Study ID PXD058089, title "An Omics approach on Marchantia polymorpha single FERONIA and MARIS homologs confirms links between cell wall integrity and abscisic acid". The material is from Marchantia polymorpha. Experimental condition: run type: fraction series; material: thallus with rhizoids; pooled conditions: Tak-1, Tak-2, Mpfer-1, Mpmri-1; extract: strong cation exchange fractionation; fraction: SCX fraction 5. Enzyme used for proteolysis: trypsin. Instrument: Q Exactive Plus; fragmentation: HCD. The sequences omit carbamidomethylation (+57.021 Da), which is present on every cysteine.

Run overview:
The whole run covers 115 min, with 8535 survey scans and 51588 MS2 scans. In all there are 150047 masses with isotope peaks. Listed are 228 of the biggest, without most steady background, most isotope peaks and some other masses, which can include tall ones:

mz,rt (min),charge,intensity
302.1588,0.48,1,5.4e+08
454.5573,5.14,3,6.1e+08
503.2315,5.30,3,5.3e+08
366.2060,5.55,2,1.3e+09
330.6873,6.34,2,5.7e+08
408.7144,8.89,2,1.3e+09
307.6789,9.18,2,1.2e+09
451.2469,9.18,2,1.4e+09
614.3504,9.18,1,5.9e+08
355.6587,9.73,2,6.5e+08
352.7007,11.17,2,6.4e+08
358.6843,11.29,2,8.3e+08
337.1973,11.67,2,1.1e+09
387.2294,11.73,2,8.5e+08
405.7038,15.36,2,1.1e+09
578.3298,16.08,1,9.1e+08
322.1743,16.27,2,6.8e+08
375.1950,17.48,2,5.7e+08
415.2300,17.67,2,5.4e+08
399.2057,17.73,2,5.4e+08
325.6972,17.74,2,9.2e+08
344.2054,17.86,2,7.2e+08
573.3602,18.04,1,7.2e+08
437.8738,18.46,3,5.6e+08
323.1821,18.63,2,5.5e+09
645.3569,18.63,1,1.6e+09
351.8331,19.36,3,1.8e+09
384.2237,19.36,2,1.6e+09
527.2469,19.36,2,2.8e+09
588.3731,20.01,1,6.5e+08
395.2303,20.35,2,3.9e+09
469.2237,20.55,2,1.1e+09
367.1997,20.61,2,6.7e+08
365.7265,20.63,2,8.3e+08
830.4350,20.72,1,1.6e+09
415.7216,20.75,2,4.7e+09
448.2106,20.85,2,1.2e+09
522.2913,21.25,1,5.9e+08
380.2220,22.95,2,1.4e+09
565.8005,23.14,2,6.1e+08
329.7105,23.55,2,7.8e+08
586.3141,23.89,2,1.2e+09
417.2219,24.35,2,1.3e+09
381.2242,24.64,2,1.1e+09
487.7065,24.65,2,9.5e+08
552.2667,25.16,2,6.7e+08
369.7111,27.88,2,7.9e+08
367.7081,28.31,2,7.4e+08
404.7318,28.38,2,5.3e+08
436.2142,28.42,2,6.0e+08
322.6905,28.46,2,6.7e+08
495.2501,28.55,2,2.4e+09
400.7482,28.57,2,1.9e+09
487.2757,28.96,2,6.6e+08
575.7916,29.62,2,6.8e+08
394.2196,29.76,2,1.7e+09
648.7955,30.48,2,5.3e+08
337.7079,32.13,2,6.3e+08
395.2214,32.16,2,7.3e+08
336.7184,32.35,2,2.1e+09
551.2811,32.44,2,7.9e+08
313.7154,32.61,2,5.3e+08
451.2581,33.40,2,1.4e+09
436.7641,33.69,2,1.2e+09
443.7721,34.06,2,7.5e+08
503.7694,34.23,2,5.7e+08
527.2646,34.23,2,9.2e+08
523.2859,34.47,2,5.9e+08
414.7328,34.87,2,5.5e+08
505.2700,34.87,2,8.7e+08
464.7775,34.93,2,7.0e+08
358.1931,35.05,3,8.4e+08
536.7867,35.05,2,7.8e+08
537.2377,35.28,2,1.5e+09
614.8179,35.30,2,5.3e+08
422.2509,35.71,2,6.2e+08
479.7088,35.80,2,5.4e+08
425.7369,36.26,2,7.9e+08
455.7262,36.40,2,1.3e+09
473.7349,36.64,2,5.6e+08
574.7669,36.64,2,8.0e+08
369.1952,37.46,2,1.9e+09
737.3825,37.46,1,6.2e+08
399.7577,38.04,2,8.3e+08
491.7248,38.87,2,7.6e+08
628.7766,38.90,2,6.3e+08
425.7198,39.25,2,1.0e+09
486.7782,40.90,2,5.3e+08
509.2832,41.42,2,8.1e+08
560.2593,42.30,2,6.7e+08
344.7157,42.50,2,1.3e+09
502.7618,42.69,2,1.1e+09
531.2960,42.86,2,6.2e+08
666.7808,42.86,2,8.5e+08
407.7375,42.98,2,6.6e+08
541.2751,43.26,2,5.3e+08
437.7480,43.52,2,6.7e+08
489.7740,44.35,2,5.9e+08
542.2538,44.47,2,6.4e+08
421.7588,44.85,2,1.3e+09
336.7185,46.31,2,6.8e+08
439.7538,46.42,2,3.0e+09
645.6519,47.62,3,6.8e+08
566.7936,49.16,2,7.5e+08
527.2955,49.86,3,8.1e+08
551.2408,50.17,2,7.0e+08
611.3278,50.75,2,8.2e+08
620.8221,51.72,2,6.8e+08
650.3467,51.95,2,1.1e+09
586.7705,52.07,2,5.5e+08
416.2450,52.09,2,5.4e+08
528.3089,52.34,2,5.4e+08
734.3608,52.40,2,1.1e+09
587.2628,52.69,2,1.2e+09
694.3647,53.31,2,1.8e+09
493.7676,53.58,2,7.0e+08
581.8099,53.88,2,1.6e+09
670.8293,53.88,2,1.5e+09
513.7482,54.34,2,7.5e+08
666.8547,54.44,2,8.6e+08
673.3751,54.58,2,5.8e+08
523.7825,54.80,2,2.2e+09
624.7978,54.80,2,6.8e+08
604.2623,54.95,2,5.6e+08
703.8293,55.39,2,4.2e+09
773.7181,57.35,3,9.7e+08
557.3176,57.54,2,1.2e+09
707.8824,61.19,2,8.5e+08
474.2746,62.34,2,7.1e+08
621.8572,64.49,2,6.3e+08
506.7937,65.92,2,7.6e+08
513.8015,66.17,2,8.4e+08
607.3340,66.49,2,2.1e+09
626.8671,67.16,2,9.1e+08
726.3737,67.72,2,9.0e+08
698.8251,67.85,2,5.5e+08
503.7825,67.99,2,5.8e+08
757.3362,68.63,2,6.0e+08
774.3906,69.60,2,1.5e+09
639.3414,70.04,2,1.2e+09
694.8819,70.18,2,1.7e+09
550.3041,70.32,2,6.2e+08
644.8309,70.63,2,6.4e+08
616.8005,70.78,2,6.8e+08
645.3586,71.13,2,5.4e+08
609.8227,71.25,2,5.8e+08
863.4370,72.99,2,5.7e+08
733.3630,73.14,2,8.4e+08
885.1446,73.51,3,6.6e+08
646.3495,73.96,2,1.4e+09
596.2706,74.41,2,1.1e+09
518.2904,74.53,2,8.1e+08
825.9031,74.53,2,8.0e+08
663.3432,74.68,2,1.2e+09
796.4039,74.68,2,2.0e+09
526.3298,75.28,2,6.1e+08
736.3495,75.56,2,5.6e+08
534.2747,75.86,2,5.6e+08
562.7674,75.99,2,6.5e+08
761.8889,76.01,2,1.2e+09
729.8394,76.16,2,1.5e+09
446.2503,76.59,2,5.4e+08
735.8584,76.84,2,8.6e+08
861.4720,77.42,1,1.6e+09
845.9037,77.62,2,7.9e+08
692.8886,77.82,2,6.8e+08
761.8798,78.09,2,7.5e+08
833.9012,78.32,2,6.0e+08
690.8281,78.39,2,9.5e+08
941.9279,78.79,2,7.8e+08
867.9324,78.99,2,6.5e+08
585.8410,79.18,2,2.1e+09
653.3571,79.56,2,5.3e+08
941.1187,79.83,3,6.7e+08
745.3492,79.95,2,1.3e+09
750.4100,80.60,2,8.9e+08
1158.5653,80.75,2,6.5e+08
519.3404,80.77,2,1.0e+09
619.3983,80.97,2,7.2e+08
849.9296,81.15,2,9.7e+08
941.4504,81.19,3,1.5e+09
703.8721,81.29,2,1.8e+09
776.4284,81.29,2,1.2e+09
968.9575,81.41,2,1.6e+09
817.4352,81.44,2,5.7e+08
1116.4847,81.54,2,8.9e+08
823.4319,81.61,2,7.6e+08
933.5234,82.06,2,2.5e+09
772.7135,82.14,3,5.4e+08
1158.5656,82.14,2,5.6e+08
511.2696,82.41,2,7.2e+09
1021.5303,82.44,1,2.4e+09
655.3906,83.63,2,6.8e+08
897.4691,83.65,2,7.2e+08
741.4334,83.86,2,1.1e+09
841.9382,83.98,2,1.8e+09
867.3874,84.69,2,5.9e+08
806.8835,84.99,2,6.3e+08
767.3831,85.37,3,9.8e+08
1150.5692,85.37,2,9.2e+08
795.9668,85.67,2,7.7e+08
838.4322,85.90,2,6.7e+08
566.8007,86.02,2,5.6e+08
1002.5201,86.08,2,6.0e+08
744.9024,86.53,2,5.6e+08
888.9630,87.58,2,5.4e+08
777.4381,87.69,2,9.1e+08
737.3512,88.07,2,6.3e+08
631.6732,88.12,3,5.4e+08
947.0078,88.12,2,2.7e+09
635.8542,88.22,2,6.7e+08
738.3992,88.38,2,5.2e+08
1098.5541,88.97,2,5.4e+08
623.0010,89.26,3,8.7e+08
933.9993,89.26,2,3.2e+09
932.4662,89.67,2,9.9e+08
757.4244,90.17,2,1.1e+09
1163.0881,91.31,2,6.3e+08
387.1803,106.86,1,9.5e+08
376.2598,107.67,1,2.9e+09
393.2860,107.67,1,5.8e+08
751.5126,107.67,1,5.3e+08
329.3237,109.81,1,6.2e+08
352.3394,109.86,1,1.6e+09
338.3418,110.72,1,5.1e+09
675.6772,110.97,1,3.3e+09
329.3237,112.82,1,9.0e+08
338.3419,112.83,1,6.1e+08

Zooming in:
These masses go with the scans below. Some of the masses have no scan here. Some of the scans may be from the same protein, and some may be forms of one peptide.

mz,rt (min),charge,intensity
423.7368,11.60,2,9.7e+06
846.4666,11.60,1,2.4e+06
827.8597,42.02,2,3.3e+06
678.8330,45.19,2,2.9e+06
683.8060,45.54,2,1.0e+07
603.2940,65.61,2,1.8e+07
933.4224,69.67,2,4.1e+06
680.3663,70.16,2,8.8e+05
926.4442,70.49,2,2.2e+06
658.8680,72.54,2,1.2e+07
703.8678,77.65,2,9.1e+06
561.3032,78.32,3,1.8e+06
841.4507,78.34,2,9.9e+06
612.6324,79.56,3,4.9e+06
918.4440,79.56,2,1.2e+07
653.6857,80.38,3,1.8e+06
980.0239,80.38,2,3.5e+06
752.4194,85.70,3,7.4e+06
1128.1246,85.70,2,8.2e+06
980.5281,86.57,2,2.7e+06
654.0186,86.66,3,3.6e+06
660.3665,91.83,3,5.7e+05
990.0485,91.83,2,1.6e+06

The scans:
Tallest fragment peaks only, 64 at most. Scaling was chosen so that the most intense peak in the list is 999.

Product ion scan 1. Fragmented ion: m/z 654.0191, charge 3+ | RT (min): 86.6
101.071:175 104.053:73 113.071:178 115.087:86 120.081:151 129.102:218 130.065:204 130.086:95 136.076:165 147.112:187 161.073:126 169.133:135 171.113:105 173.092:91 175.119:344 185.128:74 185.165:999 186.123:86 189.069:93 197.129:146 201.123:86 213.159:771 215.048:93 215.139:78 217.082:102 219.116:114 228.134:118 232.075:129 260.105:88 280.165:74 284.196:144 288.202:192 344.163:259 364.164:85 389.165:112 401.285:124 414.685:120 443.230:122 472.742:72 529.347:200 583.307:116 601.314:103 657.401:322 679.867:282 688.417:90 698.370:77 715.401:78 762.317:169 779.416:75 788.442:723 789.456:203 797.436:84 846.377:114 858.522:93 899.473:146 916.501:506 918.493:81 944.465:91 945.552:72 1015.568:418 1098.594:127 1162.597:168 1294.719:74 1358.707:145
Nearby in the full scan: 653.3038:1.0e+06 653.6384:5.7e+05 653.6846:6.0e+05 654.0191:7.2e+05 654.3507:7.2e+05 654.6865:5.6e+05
Best candidate: VLATDTPVM[Oxidation]VQMQQLLR picked at isotope +1 (99%)
Protein: Aminotransferase class I/classII large domain-containing protein (AXG93_1508s1070, A0A176WCJ0)
Interpreted peaks:
a(2): 185.165
b(2): 213.159
y(6): 788.442
y(7): 916.501
y(8): 1015.568
y(1): 175.119
y(5): 657.401
y(11)(2+): 679.867
internal-PVM[Oxidation]: 344.163
y(4): 529.347
y(2): 288.202
imm. Q: 101.071
y(9): 1162.597
y(7)-17: 899.473
internal-PV: 197.129
b(3): 284.196
internal-PV-28: 169.133
y(3): 401.285
internal-PVM[Oxidation]V: 443.230
internal-VQ: 228.134
b(6)-18: 583.307
internal-ATDT: 389.165
b(6): 601.314
internal-TD: 217.082
b(9): 944.465
internal-AT: 173.092
internal-QM: 260.105
b(8): 797.436
b(7): 698.370
y(11)-64: 1294.719
internal-LA: 185.128
imm. M: 104.053

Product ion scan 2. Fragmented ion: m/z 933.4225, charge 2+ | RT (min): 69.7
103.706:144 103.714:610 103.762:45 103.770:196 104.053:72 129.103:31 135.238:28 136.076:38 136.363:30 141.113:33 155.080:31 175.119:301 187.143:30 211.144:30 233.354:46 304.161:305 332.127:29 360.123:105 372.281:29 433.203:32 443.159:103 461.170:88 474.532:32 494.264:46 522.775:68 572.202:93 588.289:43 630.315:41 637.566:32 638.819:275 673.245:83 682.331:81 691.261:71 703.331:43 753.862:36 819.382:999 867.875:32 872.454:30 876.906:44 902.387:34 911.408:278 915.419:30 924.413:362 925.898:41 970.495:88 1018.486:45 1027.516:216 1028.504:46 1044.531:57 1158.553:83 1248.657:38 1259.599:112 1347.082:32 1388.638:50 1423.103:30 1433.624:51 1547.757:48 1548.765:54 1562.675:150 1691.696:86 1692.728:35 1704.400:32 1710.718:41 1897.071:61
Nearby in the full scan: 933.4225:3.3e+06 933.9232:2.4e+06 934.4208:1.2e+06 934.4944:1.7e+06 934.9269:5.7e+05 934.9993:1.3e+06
Best candidate: [Acetyl]-ADMTETMGPSTLREER (99%)
Protein: Acyl-coenzyme A oxidase (AXG93_2090s1070, A0A176W9Z7)
Interpreted peaks:
y(14)(2+): 819.382
parent-18(2+): 924.413
y(2): 304.161
y(1): 175.119
y(11)(2+): 638.819
y(9)-17: 1027.516
b(14): 1562.675
y(11)-17: 1259.599
b(3): 360.123
b(4)-18: 443.159
b(5)-18: 572.202
y(8)-17: 970.495
b(4): 461.170
b(15): 1691.696
b(6)-18: 673.245
y(10)-17: 1158.553
imm. M: 104.053
b(6): 691.261
y(9)(2+): 522.775
y(9): 1044.531
b(13): 1433.624
y(12)-17: 1388.638
y(8)(2+): 494.264
y(15)(2+): 876.906
y(12)(2+): 703.331
y(10)(2+): 588.289
y(11)-17(2+): 630.315
y(13)(2+): 753.862
y(3): 433.203
internal-GP: 155.080
y(7)-18: 872.454
a(3): 332.127

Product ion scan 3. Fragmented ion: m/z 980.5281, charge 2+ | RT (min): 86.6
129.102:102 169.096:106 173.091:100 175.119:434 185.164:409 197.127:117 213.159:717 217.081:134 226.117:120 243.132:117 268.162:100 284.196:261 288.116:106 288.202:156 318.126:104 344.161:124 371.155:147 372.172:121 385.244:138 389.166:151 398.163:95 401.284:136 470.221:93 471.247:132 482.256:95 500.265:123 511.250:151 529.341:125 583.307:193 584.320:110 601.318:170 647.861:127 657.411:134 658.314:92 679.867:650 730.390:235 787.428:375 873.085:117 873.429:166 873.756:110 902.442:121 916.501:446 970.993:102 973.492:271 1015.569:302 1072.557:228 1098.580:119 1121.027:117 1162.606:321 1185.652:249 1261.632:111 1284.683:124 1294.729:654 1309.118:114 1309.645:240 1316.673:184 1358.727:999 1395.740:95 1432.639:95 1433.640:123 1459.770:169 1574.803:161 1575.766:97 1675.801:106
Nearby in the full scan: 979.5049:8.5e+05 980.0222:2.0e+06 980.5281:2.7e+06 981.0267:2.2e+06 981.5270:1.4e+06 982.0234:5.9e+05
Best candidate: VLATDTPVM[Oxidation]VQMQQLLR picked at isotope +1 (99%)
Protein: Aminotransferase class I/classII large domain-containing protein (AXG93_1508s1070, A0A176WCJ0)
Interpreted peaks:
y(11): 1358.727
b(2): 213.159
y(11)-64: 1294.729
y(11)(2+): 679.867
y(7): 916.501
y(1): 175.119
a(2): 185.164
y(9): 1162.606
y(8): 1015.569
b(3): 284.196
y(12)(2+): 730.390
b(6)-18: 583.307
b(6): 601.318
y(12): 1459.770
y(13): 1574.803
y(2): 288.202
internal-ATDT: 389.166
b(4): 385.244
y(3): 401.284
internal-TD: 217.081
y(4): 529.341
internal-PVM[Oxidation]: 344.161
b(5): 500.265
internal-PV: 197.127
internal-ATD: 288.116
internal-TDT: 318.126
internal-AT: 173.091
b(5)-18: 482.256

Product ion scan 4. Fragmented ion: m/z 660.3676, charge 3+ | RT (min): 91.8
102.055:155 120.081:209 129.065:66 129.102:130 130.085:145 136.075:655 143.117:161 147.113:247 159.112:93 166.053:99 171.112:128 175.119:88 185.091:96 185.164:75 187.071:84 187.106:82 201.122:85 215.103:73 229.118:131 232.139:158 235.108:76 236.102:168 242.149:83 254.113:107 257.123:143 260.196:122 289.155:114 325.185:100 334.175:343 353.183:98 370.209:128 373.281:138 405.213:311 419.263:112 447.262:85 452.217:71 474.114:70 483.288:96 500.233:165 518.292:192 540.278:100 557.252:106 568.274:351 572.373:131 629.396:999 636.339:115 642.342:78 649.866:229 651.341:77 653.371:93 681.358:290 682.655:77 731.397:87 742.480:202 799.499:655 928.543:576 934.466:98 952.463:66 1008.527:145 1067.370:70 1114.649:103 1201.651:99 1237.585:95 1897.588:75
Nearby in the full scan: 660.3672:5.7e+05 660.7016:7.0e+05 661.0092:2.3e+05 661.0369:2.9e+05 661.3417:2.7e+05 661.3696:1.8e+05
Best candidate: IGYIAYPSSVEGLGAQLLK (99%)
Protein: Aminotransferase class I/classII large domain-containing protein (AXG93_1508s1070, A0A176WCJ0)
Interpreted peaks:
y(6): 629.396
imm. Y: 136.075
y(8): 799.499
y(9): 928.543
b(3): 334.175
internal-GYIA: 405.213
b(6): 681.358
y(1): 147.113
y(13)(2+): 649.866
y(7): 742.480
b(5): 518.292
internal-PSSVE: 500.233
a(2): 143.117
imm. E: 102.055
y(1)-17: 130.085
internal-GAQ: 257.123
y(3): 373.281
internal-VE: 229.118
y(5): 572.373
y(1)-18: 129.102
internal-LGAQ: 370.209
b(2): 171.112
y(2): 260.196
a(4): 419.263
internal-PSSVEG: 557.252
y(11): 1114.649
b(9)-18: 934.466
internal-PS: 185.091
internal-SV-28: 159.112
y(14)(2+): 731.397
internal-VE-28: 201.122
b(4): 447.262
internal-EG: 187.071
internal-QL: 242.149
internal-SV: 187.106
internal-AY: 235.108
internal-GA: 129.065
b(9): 952.463

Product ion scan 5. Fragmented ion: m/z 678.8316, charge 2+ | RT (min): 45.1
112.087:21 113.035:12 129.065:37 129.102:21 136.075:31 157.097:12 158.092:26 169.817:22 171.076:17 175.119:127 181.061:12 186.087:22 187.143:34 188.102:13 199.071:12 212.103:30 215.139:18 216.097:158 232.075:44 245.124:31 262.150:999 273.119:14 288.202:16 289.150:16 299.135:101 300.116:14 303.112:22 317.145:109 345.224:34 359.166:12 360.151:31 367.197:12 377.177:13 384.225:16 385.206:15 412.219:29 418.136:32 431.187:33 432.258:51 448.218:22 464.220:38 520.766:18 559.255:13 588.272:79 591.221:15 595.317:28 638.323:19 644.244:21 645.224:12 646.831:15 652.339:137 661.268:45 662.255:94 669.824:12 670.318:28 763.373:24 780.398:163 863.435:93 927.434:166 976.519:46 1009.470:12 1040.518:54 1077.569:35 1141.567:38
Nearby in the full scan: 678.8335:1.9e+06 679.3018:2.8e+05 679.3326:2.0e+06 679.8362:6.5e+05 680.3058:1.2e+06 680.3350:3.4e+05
Best candidate: TNTLM[Oxidation]QGYSGIR (99%)
Protein: Phenylalanine ammonia-lyase (Mp_1g05220, A0AAF6ALP6)
Interpreted peaks:
y(8): 927.434
y(7): 780.398
b(2): 216.097
y(6): 652.339
y(1): 175.119
b(3): 317.145
b(3)-18: 299.135
y(8)-64: 863.435
y(9): 1040.518
y(4): 432.258
y(9)-64: 976.519
y(10): 1141.567
y(8)(2+): 464.220
y(10)-64: 1077.569
y(3): 345.224
internal-TL-28: 187.143
imm. Y: 136.075
b(4)-18: 412.219
parent-17(2+): 670.318
y(5): 595.317
y(1)-17: 158.092
y(7)-17: 763.373
internal-QG: 186.087
imm. R-17: 112.087
y(9)(2+): 520.766
internal-TL: 215.139
y(2): 288.202
a(3): 289.150
parent-64(2+): 646.831
b(3)-17: 300.116
a(2): 188.102
b(5)-18: 559.255
parent-18(2+): 669.824
b(2)-17: 199.071

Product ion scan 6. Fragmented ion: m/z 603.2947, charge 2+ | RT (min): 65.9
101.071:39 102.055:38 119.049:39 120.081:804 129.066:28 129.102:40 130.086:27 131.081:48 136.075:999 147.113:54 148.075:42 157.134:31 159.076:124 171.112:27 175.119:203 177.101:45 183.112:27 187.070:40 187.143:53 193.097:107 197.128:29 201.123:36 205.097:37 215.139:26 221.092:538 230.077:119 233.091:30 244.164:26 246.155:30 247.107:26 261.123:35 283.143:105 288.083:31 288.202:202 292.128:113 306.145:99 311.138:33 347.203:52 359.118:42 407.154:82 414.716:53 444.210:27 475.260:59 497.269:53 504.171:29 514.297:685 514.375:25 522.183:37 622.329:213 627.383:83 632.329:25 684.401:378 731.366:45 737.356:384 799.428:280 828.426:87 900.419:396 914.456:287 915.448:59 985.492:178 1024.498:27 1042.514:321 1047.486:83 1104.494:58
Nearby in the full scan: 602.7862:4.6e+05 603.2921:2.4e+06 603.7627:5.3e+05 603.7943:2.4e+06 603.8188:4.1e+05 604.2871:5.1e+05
Best candidate: YGADDGLPELR (99%)
Protein: Aminotransferase class I/classII large domain-containing protein (AXG93_1508s1070, A0A176WCJ0)
Interpreted peaks:
imm. Y: 136.075
y(4): 514.297
b(2): 221.092
y(6): 684.401
y(10): 1042.514
y(8): 914.456
y(7): 799.428
y(1): 175.119
y(2): 288.202
y(9): 985.492
internal-AD-28: 159.076
b(3): 292.128
a(2): 193.097
y(5): 627.383
b(4): 407.154
y(4)-17: 497.269
internal-GADD: 359.118
internal-AD: 187.070
internal-GA-28: 101.071
imm. E: 102.055
b(5): 522.183
internal-DDG: 288.083
b(5)-18: 504.171
internal-GA: 129.066
y(10)-18: 1024.498
internal-GL: 171.112

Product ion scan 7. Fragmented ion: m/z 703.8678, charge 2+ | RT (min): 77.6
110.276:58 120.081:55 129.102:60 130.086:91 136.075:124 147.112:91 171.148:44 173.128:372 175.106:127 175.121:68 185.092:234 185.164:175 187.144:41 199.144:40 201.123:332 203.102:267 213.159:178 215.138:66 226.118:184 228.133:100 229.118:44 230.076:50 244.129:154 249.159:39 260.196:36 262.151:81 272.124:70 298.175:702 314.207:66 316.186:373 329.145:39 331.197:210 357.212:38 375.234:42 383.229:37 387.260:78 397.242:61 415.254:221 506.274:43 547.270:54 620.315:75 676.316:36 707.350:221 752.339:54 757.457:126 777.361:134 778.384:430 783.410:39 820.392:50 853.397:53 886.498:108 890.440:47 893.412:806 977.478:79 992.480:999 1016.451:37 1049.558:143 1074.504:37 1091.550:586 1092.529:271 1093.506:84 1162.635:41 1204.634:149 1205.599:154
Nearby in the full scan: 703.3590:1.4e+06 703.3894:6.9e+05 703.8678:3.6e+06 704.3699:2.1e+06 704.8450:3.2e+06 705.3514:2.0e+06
Best candidate: TTIVVDASNMLSR (99%)
Protein: Acyl-coenzyme A oxidase (AXG93_2090s1070, A0A176W9Z7)
Interpreted peaks:
y(9): 992.480
y(8): 893.412
b(3)-18: 298.175
y(10): 1091.550
y(7): 778.384
b(3): 316.186
internal-LS-28: 173.128
internal-LS: 201.123
b(2): 203.102
b(2)-18: 185.092
b(4): 415.254
y(6): 707.350
internal-IV: 213.159
internal-IV-28: 185.164
y(11): 1204.634
a(2): 175.106
y(2): 262.151
a(4): 387.260
y(5): 620.315
y(1): 175.121
internal-TI: 215.138
internal-TIV: 314.207
b(4)-18: 397.242
internal-VV-28: 171.148
y(4): 506.274
y(3): 375.234
internal-TI-28: 187.144
internal-VV: 199.144

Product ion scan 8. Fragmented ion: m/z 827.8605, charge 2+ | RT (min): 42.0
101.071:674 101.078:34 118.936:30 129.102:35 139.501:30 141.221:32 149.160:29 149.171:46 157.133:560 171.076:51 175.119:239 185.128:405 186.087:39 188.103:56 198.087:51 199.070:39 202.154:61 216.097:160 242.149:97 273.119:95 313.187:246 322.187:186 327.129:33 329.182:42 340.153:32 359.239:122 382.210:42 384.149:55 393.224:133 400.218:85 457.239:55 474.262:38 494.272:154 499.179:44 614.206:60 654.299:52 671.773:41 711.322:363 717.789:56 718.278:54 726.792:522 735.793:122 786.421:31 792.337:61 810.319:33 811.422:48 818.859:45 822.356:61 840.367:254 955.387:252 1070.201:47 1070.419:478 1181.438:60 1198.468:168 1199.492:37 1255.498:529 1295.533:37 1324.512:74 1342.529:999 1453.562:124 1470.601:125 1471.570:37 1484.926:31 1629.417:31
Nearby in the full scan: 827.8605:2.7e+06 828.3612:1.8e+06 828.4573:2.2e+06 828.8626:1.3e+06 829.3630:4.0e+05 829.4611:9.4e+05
Best candidate: ALQSGQDDEGCTAFR (99%)
Protein: Phenylalanine ammonia-lyase (Mp_1g05220, A0AAF6ALP6)
Interpreted peaks:
y(12): 1342.529
imm. Q: 101.071
a(2): 157.133
y(11): 1255.498
y(13)-18(2+): 726.792
y(9): 1070.419
b(2): 185.128
y(6): 711.322
y(7): 840.367
y(8): 955.387
b(3): 313.187
y(1): 175.119
y(2): 322.187
y(10): 1198.468
internal-QS: 216.097
y(4): 494.272
y(3): 393.224
y(13): 1470.601
y(13)-17: 1453.562
y(13)(2+): 735.793
internal-LQ: 242.149
internal-QSG: 273.119
b(4): 400.218
y(12)-18: 1324.512
y(7)-18: 822.356
y(14)(2+): 792.337
y(10)-17: 1181.438
internal-QS-28: 188.103
b(5): 457.239
y(5): 654.299
internal-QS-18: 198.087
parent-18(2+): 818.859
internal-LQS: 329.182
b(4)-18: 382.210
y(12)(2+): 671.773
internal-GQ: 186.087

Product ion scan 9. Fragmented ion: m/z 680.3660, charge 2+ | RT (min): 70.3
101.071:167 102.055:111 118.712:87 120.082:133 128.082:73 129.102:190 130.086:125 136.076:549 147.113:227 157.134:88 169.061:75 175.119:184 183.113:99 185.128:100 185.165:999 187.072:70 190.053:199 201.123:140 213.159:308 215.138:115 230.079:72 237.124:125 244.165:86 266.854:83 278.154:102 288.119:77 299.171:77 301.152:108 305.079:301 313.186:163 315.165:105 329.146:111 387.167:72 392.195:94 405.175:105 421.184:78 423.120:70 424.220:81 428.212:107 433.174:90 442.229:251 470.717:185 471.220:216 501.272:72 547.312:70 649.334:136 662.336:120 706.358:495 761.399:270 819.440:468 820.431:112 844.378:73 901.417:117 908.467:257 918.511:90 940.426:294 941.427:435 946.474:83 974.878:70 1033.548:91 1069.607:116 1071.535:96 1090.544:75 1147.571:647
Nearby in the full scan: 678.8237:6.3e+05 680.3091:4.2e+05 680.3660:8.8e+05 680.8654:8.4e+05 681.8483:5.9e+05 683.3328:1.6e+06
Best candidate: VIGGDVIGGTVNMK (99%)
Protein: HMA domain-containing protein (AXG93_4492s1050, A0A176W751)
Interpreted peaks:
a(2): 185.165
y(12): 1147.571
y(7): 706.358
y(8): 819.440
b(2): 213.159
b(5): 442.229
y(1): 147.113
y(1)-18: 129.102
y(6): 649.334
y(1)-17: 130.086
internal-GGDV: 329.146
internal-TVN: 315.165
y(2): 278.154
y(3): 392.195
y(10): 1033.548
y(9): 918.511
b(5)-18: 424.220
y(11): 1090.544
internal-GGD: 230.079
Looks chimeric with: EGTYFVDDVSVK [z=2] - b(2) 187.072, b(3) 288.119, y(5) 547.312, y(6) 662.336, y(7) 761.399, y(8) 908.467, y(9) 1071.535

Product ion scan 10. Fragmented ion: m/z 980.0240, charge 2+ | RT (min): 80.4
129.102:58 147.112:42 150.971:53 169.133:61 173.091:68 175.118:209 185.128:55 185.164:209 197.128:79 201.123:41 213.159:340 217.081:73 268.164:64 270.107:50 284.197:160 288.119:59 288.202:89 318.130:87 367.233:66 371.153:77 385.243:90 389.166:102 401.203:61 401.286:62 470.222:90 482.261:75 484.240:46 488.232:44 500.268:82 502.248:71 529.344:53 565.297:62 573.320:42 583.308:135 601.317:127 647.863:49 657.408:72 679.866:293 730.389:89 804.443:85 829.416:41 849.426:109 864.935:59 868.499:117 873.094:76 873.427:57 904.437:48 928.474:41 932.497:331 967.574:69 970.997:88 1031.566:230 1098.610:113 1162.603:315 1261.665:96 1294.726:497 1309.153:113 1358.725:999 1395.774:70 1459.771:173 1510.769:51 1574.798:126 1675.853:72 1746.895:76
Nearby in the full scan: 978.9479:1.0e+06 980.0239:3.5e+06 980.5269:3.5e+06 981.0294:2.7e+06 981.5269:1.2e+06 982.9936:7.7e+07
Best candidate: VLATDTPVMVQM[Oxidation]QQLLR (99%)
Protein: Aminotransferase class I/classII large domain-containing protein (AXG93_1508s1070, A0A176WCJ0)
Interpreted peaks:
y(11): 1358.725
y(11)-64: 1294.726
b(2): 213.159
y(7): 932.497
y(9): 1162.603
y(11)(2+): 679.866
y(8): 1031.566
y(1): 175.118
a(2): 185.164
y(12): 1459.771
b(3): 284.197
b(6)-18: 583.308
b(6): 601.317
y(13): 1574.798
y(7)-64: 868.499
y(9)-64: 1098.610
internal-ATDT: 389.166
y(10): 1261.665
b(4): 385.243
y(2): 288.202
y(12)(2+): 730.389
internal-TDT: 318.130
y(6): 804.443
b(5): 500.268
internal-PV: 197.128
y(15): 1746.895
b(5)-18: 482.261
internal-TD: 217.081
y(5): 657.408
y(14): 1675.853
y(12)-64: 1395.774
internal-AT: 173.091
b(4)-18: 367.233
y(3): 401.286
internal-LATD: 401.203
internal-PV-28: 169.133
internal-ATD: 288.119
y(15)-18(2+): 864.935
internal-LA: 185.128
y(4): 529.344
internal-ATD-18: 270.107
y(11)-64(2+): 647.863
a(6): 573.320
b(9): 928.474
y(14)-18(2+): 829.416

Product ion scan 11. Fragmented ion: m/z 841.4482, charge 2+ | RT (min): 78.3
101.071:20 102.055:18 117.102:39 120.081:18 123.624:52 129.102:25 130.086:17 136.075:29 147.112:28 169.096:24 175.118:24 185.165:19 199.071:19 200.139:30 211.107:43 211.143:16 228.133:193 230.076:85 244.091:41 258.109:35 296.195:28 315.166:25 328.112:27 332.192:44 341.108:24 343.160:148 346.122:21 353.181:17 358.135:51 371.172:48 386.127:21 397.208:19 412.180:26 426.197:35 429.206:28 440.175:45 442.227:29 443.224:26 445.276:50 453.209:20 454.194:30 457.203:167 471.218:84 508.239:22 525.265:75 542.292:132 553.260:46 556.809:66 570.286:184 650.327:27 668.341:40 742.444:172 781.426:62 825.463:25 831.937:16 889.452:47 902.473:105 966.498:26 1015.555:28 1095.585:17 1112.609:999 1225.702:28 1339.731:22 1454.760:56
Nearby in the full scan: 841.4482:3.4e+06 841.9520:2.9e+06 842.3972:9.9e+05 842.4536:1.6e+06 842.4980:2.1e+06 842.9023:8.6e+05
Best candidate: VQDNIPICPSIIGQK (99%)
Protein: Aminotransferase class I/classII large domain-containing protein (AXG93_1508s1070, A0A176WCJ0)
Interpreted peaks:
y(10): 1112.609
b(2): 228.133
b(5): 570.286
y(7): 742.444
b(4): 457.203
b(3): 343.160
a(5): 542.292
y(8): 902.473
internal-DN: 230.076
internal-QDNI: 471.218
y(10)(2+): 556.809
y(13): 1454.760
internal-QDN: 358.135
y(4): 445.276
internal-PIC: 371.172
b(5)-17: 553.260
b(4)-17: 440.175
y(3): 332.192
b(2)-17: 211.107
internal-QD: 244.091
internal-PICPSI: 668.341
a(2): 200.139
y(11): 1225.702
a(4): 429.206
y(1): 147.112
y(9): 1015.555
y(8)-17(2+): 443.224
y(1)-18: 129.102
a(3): 315.166
y(12): 1339.731
imm. Q: 101.071
y(10)-17: 1095.585
y(1)-17: 130.086
internal-IP: 211.143

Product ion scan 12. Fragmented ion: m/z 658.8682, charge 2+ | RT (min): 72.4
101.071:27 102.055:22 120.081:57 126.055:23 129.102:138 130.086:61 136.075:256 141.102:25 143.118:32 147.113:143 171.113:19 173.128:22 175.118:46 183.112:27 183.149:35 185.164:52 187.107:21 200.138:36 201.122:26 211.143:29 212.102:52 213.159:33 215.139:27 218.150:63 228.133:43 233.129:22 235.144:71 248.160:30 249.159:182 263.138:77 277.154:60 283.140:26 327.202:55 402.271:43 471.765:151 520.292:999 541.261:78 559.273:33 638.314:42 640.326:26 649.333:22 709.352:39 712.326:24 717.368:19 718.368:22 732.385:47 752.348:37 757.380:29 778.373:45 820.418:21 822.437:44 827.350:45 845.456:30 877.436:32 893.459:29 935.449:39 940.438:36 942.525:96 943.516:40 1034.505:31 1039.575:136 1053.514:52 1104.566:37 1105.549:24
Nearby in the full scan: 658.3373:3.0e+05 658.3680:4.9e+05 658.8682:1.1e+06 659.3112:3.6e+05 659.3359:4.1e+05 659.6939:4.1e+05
Best candidate: IVNLVETAQMAK (90%)
Protein: HMA domain-containing protein (AXG93_4492s1050, A0A176W751)
Interpreted peaks:
y(1): 147.113
y(1)-18: 129.102
y(2): 218.150
y(1)-17: 130.086
b(3): 327.202
a(2): 185.164
y(7): 778.373
y(10): 1104.566
y(2)-18: 200.138
b(2): 213.159
y(8): 877.436
imm. Q: 101.071
y(2)-17: 201.122
imm. E: 102.055
y(6): 649.333

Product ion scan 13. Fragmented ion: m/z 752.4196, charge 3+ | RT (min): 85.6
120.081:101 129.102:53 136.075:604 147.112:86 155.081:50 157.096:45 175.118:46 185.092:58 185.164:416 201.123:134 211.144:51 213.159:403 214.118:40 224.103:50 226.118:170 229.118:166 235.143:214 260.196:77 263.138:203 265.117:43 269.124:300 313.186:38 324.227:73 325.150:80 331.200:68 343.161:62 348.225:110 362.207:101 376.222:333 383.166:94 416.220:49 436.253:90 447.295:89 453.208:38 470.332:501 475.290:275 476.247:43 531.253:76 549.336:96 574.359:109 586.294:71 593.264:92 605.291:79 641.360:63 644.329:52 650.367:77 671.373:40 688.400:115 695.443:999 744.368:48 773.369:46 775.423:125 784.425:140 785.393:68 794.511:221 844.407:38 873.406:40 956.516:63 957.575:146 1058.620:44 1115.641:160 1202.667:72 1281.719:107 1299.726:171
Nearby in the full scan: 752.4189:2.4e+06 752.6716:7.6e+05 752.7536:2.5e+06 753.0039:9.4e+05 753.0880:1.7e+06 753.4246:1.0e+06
Best candidate: LVYVVNPGNPSGTYVPQPLLK (99%)
Protein: Aminotransferase class I/classII large domain-containing protein (AXG93_1508s1070, A0A176WCJ0)
Interpreted peaks:
y(6): 695.443
imm. Y: 136.075
y(4): 470.332
a(2): 185.164
b(2): 213.159
b(3): 376.222
internal-NPG: 269.124
b(4): 475.290
y(7): 794.511
internal-VY-28: 235.143
internal-VY: 263.138
y(12): 1299.726
internal-PQ: 226.118
y(10): 1115.641
y(8): 957.575
y(15)(2+): 784.425
y(15)-18(2+): 775.423
b(6): 688.400
y(6)(2+): 348.225
b(5): 574.359
y(12)-18: 1281.719
internal-VYV: 362.207
internal-PQPLL: 549.336
internal-NPGN: 383.166
internal-PQPL: 436.253
a(4): 447.295
y(1): 147.112
internal-PSGTYV: 605.291
y(12)(2+): 650.367
y(2): 260.196
internal-PLL: 324.227
y(11): 1202.667
b(9): 956.516
y(12)-18(2+): 641.360
internal-PSGT: 343.161
internal-PS: 185.092
y(1)-18: 129.102
internal-PL: 211.144
internal-PG: 155.081
internal-PS-28: 157.096
y(9): 1058.620
internal-TY: 265.117
internal-YVVN: 476.247
internal-VN: 214.118
b(6)-17: 671.373
internal-VVN: 313.186
internal-PGNPS: 453.208

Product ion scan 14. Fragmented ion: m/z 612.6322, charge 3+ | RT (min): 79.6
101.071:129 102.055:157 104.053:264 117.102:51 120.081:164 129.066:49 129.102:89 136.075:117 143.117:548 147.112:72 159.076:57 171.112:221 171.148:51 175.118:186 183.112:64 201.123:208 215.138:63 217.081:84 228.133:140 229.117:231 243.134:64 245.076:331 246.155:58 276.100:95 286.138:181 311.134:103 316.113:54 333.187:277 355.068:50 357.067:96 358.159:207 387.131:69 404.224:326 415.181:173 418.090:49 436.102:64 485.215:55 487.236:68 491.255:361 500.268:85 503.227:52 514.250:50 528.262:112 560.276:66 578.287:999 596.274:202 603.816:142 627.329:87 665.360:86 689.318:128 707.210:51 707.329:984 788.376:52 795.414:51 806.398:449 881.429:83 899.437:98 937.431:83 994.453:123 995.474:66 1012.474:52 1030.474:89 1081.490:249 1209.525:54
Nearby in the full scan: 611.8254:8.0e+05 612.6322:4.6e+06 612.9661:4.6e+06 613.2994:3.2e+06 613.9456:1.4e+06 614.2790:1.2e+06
Best candidate: GLDELVQSGMVESSASAR (99%)
Protein: Aminotransferase class I/classII large domain-containing protein (AXG93_1508s1070, A0A176WCJ0)
Interpreted peaks:
y(6): 578.287
y(7): 707.329
a(2): 143.117
y(8): 806.398
y(5): 491.255
internal-DE: 245.076
y(4): 404.224
y(3): 333.187
imm. M: 104.053
y(11): 1081.490
internal-LD: 229.117
b(2): 171.112
internal-LD-28: 201.123
internal-LDE: 358.159
y(12)-18(2+): 596.274
y(1): 175.118
b(3): 286.138
b(4): 415.181
imm. E: 102.055
internal-VQ: 228.133
imm. Q: 101.071
y(7)-18: 689.318
y(10): 994.453
b(5): 528.262
b(9): 899.437
internal-SGM: 276.100
b(10): 1030.474
b(6): 627.329
a(5): 500.268
internal-ES: 217.081
y(9): 937.431
b(9)-18: 881.429
y(6)-18: 560.276
internal-EL: 243.134
internal-EL-28: 215.138
y(2): 246.155
internal-SA: 159.076
b(10)-18: 1012.474
y(8)-18: 788.376

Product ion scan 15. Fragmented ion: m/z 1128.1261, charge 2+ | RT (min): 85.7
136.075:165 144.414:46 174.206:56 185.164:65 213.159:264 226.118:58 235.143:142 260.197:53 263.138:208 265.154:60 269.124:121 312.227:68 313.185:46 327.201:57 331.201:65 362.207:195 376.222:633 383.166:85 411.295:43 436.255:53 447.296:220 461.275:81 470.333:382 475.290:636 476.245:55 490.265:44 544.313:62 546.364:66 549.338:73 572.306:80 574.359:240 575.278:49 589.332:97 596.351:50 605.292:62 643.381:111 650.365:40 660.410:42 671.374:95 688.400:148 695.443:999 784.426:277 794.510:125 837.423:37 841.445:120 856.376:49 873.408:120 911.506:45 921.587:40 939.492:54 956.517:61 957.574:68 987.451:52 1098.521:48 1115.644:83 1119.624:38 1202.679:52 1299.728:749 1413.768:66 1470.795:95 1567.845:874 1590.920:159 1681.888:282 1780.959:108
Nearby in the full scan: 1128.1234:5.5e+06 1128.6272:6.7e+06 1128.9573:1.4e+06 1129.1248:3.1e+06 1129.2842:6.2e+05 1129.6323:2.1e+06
Same neutral mass as scan 13, at another charge and at about the same time. Recurring here: scan 13's y(6), y(7), y(8), y(10), y(11), y(12), y(12)(2+) and y(15)(2+).
Best candidate: LVYVVNPGNPSGTYVPQPLLK (99%)
Protein: Aminotransferase class I/classII large domain-containing protein (AXG93_1508s1070, A0A176WCJ0)
Interpreted peaks:
y(6): 695.443
y(15): 1567.845
y(12): 1299.728
b(4): 475.290
b(3): 376.222
y(4): 470.333
y(16): 1681.888
y(15)(2+): 784.426
b(2): 213.159
b(5): 574.359
a(4): 447.296
internal-VY: 263.138
internal-VYV: 362.207
imm. Y: 136.075
b(6): 688.400
internal-VY-28: 235.143
y(7): 794.510
internal-NPG: 269.124
y(16)(2+): 841.445
y(17): 1780.959
b(6)-17: 671.374
y(14): 1470.795
internal-NPGN: 383.166
y(10): 1115.644
internal-VYVV: 461.275
internal-PQPLL: 549.338
y(8): 957.574
a(5): 546.364
y(13): 1413.768
a(2): 185.164
internal-PSGTYV: 605.292
b(9): 956.517
internal-PQ: 226.118
b(9)-17: 939.492
internal-PQPL: 436.255
y(2): 260.197
y(11): 1202.679
internal-VVN: 313.185
a(6): 660.410
y(12)(2+): 650.365

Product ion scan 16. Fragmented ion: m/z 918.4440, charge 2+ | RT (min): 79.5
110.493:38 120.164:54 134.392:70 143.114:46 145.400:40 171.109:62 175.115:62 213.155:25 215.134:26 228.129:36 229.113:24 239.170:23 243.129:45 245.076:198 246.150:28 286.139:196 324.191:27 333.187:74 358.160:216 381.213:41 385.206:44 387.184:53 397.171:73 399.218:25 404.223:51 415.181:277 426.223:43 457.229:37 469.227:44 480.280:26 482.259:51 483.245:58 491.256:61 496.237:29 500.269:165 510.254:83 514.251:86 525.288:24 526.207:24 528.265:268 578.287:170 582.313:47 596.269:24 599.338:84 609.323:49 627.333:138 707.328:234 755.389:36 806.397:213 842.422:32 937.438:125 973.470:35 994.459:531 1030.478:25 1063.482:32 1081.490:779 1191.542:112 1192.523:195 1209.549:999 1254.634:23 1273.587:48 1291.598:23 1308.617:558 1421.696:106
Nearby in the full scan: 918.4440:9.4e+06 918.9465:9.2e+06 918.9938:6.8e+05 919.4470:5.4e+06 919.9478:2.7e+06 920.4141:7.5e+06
The same neutral mass as scan 14, in a different charge state and at about the same time. The peaks in common include that scan's y(4), y(5), y(6), y(7), y(8), y(9), y(10) and y(11).
Best candidate: GLDELVQSGMVESSASAR (99%)
Protein: Aminotransferase class I/classII large domain-containing protein (AXG93_1508s1070, A0A176WCJ0)
Interpreted peaks:
y(12): 1209.549
y(11): 1081.490
y(13): 1308.617
y(10): 994.459
b(4): 415.181
b(5): 528.265
y(7): 707.328
internal-LDE: 358.160
y(8): 806.397
internal-DE: 245.076
b(3): 286.139
y(12)-17: 1192.523
y(6): 578.287
a(5): 500.269
b(6): 627.333
y(9): 937.438
y(12)-18: 1191.542
y(14): 1421.696
a(6): 599.338
b(5)-18: 510.254
y(3): 333.187
b(4)-18: 397.171
y(5): 491.256
a(4): 387.184
y(4): 404.223
b(6)-18: 609.323
y(9)(2+): 469.227
internal-DELV: 457.229
b(7): 755.389
y(11)-18: 1063.482
b(8): 842.422
b(10): 1030.478
y(12)-18(2+): 596.269
y(13)-17: 1291.598

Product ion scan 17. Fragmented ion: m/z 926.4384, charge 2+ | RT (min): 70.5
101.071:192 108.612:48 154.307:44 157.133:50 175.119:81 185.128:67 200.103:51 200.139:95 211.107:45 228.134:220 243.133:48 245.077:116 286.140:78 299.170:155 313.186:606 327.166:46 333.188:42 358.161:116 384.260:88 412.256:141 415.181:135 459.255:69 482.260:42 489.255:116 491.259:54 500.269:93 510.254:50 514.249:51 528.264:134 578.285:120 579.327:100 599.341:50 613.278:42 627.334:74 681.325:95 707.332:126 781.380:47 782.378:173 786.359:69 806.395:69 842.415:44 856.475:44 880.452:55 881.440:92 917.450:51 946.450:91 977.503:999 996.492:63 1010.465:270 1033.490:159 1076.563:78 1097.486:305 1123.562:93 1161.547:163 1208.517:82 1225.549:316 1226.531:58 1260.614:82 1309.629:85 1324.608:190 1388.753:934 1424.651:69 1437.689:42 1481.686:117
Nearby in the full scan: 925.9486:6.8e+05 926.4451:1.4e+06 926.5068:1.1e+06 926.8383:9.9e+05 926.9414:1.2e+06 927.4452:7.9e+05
Against scan 14, the neutral mass is about 15.99 Da heavier. The peaks in common include scan 14's b(5), b(6), y(1), y(3), y(5), y(6), y(7) and y(8). Moved by the same mass: scan 14's y(11) to 1097.486.
Best candidate: GLDELVQSGM[Oxidation]VESSASAR (99%)
Protein: Aminotransferase class I/classII large domain-containing protein (AXG93_1508s1070, A0A176WCJ0)
Interpreted peaks:
y(12): 1225.549
y(11): 1097.486
y(10): 1010.465
imm. Q: 101.071
y(13): 1324.608
y(12)-64: 1161.547
y(11)-64: 1033.490
b(4): 415.181
b(5): 528.264
y(7): 707.332
y(6): 578.285
internal-LDE: 358.161
a(5): 500.269
b(9)-18: 881.440
y(13)-64: 1260.614
y(12)-17: 1208.517
y(1): 175.119
b(3): 286.140
b(6): 627.334
y(8): 806.395
y(5): 491.259
a(6): 599.341
b(5)-18: 510.254
b(8): 842.415
y(14): 1437.689
y(12)(2+): 613.278
y(3): 333.188

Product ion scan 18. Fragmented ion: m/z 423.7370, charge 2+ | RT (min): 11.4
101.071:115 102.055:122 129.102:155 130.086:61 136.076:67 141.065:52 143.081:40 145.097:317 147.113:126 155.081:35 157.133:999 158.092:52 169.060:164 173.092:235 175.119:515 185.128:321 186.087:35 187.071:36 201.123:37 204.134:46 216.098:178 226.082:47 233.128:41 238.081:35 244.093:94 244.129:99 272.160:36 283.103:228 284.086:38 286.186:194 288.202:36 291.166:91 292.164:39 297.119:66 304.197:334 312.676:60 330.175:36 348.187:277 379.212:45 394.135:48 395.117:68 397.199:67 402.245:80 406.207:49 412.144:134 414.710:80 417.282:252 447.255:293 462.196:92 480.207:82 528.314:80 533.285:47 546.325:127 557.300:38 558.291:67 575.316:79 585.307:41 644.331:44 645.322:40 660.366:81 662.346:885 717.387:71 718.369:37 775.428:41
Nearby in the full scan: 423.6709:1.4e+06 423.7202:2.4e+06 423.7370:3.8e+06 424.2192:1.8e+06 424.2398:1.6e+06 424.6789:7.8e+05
Best candidate: ALSQVGSGK (99%)
Protein: Acyl-coenzyme A oxidase (AXG93_2090s1070, A0A176W9Z7)
Interpreted peaks:
a(2): 157.133
y(7): 662.346
b(2): 185.128
y(5): 447.255
y(4): 348.187
internal-SQ: 216.098
y(1)-18: 129.102
y(1): 147.113
imm. Q: 101.071
internal-VGS: 244.129
y(3): 291.166
y(6): 575.316
y(6)-17: 558.291
y(1)-17: 130.086
y(2): 204.134
y(8)-18(2+): 379.212
y(7)-18: 644.331
y(8): 775.428
y(7)-17: 645.322
y(6)-18: 557.300
internal-LS: 201.123
y(4)-18: 330.175
b(3): 272.160

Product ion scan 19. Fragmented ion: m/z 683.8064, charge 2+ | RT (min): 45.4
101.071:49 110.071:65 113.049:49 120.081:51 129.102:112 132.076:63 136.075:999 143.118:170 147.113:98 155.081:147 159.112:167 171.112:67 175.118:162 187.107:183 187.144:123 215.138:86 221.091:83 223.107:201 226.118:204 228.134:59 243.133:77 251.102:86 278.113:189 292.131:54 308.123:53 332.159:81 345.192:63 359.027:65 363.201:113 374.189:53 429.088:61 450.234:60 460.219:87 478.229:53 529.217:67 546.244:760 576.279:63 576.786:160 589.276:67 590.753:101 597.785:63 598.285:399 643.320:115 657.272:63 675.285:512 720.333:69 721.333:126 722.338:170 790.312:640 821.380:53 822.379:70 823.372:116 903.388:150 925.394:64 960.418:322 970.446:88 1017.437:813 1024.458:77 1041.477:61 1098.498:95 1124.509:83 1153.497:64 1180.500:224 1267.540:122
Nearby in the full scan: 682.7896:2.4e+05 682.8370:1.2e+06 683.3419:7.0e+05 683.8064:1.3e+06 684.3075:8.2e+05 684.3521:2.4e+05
Best candidate: VSYGGLDEPNCR (99%)
Protein: Aminotransferase class I/classII large domain-containing protein (AXG93_1508s1070, A0A176WCJ0)
Interpreted peaks:
imm. Y: 136.075
y(9): 1017.437
y(4): 546.244
y(6): 790.312
y(5): 675.285
y(8): 960.418
y(10): 1180.500
internal-SY-28: 223.107
internal-YGG: 278.113
b(2): 187.107
internal-GL-28: 143.118
a(2): 159.112
y(1): 175.118
y(7): 903.388
y(11): 1267.540
y(10)(2+): 590.753
internal-SY: 251.102
internal-YG: 221.091
b(3)-18: 332.159
y(4)-17: 529.217
internal-GL: 171.112
y(5)-18: 657.272
internal-GGL: 228.134
internal-SYG: 308.123

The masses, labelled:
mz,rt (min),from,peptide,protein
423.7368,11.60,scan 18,ALSQVGSGK,Acyl-coenzyme A oxidase (A0A176W9Z7)
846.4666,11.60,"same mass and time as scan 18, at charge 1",ALSQVGSGK,Acyl-coenzyme A oxidase (A0A176W9Z7)
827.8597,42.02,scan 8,ALQSGQDDEGCTAFR,Phenylalanine ammonia-lyase (A0AAF6ALP6)
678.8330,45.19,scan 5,TNTLM[Oxidation]QGYSGIR,Phenylalanine ammonia-lyase (A0AAF6ALP6)
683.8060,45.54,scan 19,VSYGGLDEPNCR,Aminotransferase class I/classII large domain-containing protein (A0A176WCJ0)
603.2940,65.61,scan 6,YGADDGLPELR,Aminotransferase class I/classII large domain-containing protein (A0A176WCJ0)
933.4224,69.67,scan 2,[Acetyl]-ADMTETMGPSTLREER,Acyl-coenzyme A oxidase (A0A176W9Z7)
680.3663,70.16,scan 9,VIGGDVIGGTVNMK,HMA domain-containing protein (A0A176W751)
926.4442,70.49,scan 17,GLDELVQSGM[Oxidation]VESSASAR,Aminotransferase class I/classII large domain-containing protein (A0A176WCJ0)
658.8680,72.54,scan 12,IVNLVETAQMAK,HMA domain-containing protein (A0A176W751)
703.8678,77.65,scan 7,TTIVVDASNMLSR,Acyl-coenzyme A oxidase (A0A176W9Z7)
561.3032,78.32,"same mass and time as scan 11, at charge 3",VQDNIPICPSIIGQK,Aminotransferase class I/classII large domain-containing protein (A0A176WCJ0)
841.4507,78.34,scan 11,VQDNIPICPSIIGQK,Aminotransferase class I/classII large domain-containing protein (A0A176WCJ0)
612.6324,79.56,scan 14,GLDELVQSGMVESSASAR,Aminotransferase class I/classII large domain-containing protein (A0A176WCJ0)
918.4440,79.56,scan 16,GLDELVQSGMVESSASAR,Aminotransferase class I/classII large domain-containing protein (A0A176WCJ0)
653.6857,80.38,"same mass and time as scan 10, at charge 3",VLATDTPVMVQM[Oxidation]QQLLR,Aminotransferase class I/classII large domain-containing protein (A0A176WCJ0)
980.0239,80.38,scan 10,VLATDTPVMVQM[Oxidation]QQLLR,Aminotransferase class I/classII large domain-containing protein (A0A176WCJ0)
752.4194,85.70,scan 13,LVYVVNPGNPSGTYVPQPLLK,Aminotransferase class I/classII large domain-containing protein (A0A176WCJ0)
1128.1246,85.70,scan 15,LVYVVNPGNPSGTYVPQPLLK,Aminotransferase class I/classII large domain-containing protein (A0A176WCJ0)
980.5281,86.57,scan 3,VLATDTPVM[Oxidation]VQMQQLLR picked at isotope +1,Aminotransferase class I/classII large domain-containing protein (A0A176WCJ0)
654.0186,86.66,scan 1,VLATDTPVM[Oxidation]VQMQQLLR picked at isotope +1,Aminotransferase class I/classII large domain-containing protein (A0A176WCJ0)
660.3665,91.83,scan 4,IGYIAYPSSVEGLGAQLLK,Aminotransferase class I/classII large domain-containing protein (A0A176WCJ0)
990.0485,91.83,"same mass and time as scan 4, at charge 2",IGYIAYPSSVEGLGAQLLK,Aminotransferase class I/classII large domain-containing protein (A0A176WCJ0)

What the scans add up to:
- Scans 1, 3, 4, 6, 10, 11, 13, 14, 15, 16, 17 and 19: 7 peptides of Aminotransferase class I/classII large domain-containing protein (AXG93_1508s1070, A0A176WCJ0). These scans cover residues 64-80, 117-127, 223-243, 297-330, 418-429 and 438-455 of its 455 residues.
- Scans 2, 7 and 18: 3 peptides of Acyl-coenzyme A oxidase (AXG93_2090s1070, A0A176W9Z7). These scans cover residues 2-17, 304-316 and 459-467 of its 682 residues.
- Scans 5 and 8: 2 peptides of Phenylalanine ammonia-lyase (Mp_1g05220, A0AAF6ALP6). These scans cover residues 157-168 and 583-597 of its 699 residues.
- Scans 9 and 12: 2 peptides of HMA domain-containing protein (AXG93_4492s1050, A0A176W751). These scans cover residues 517-530 and 549-560 of its 1013 residues.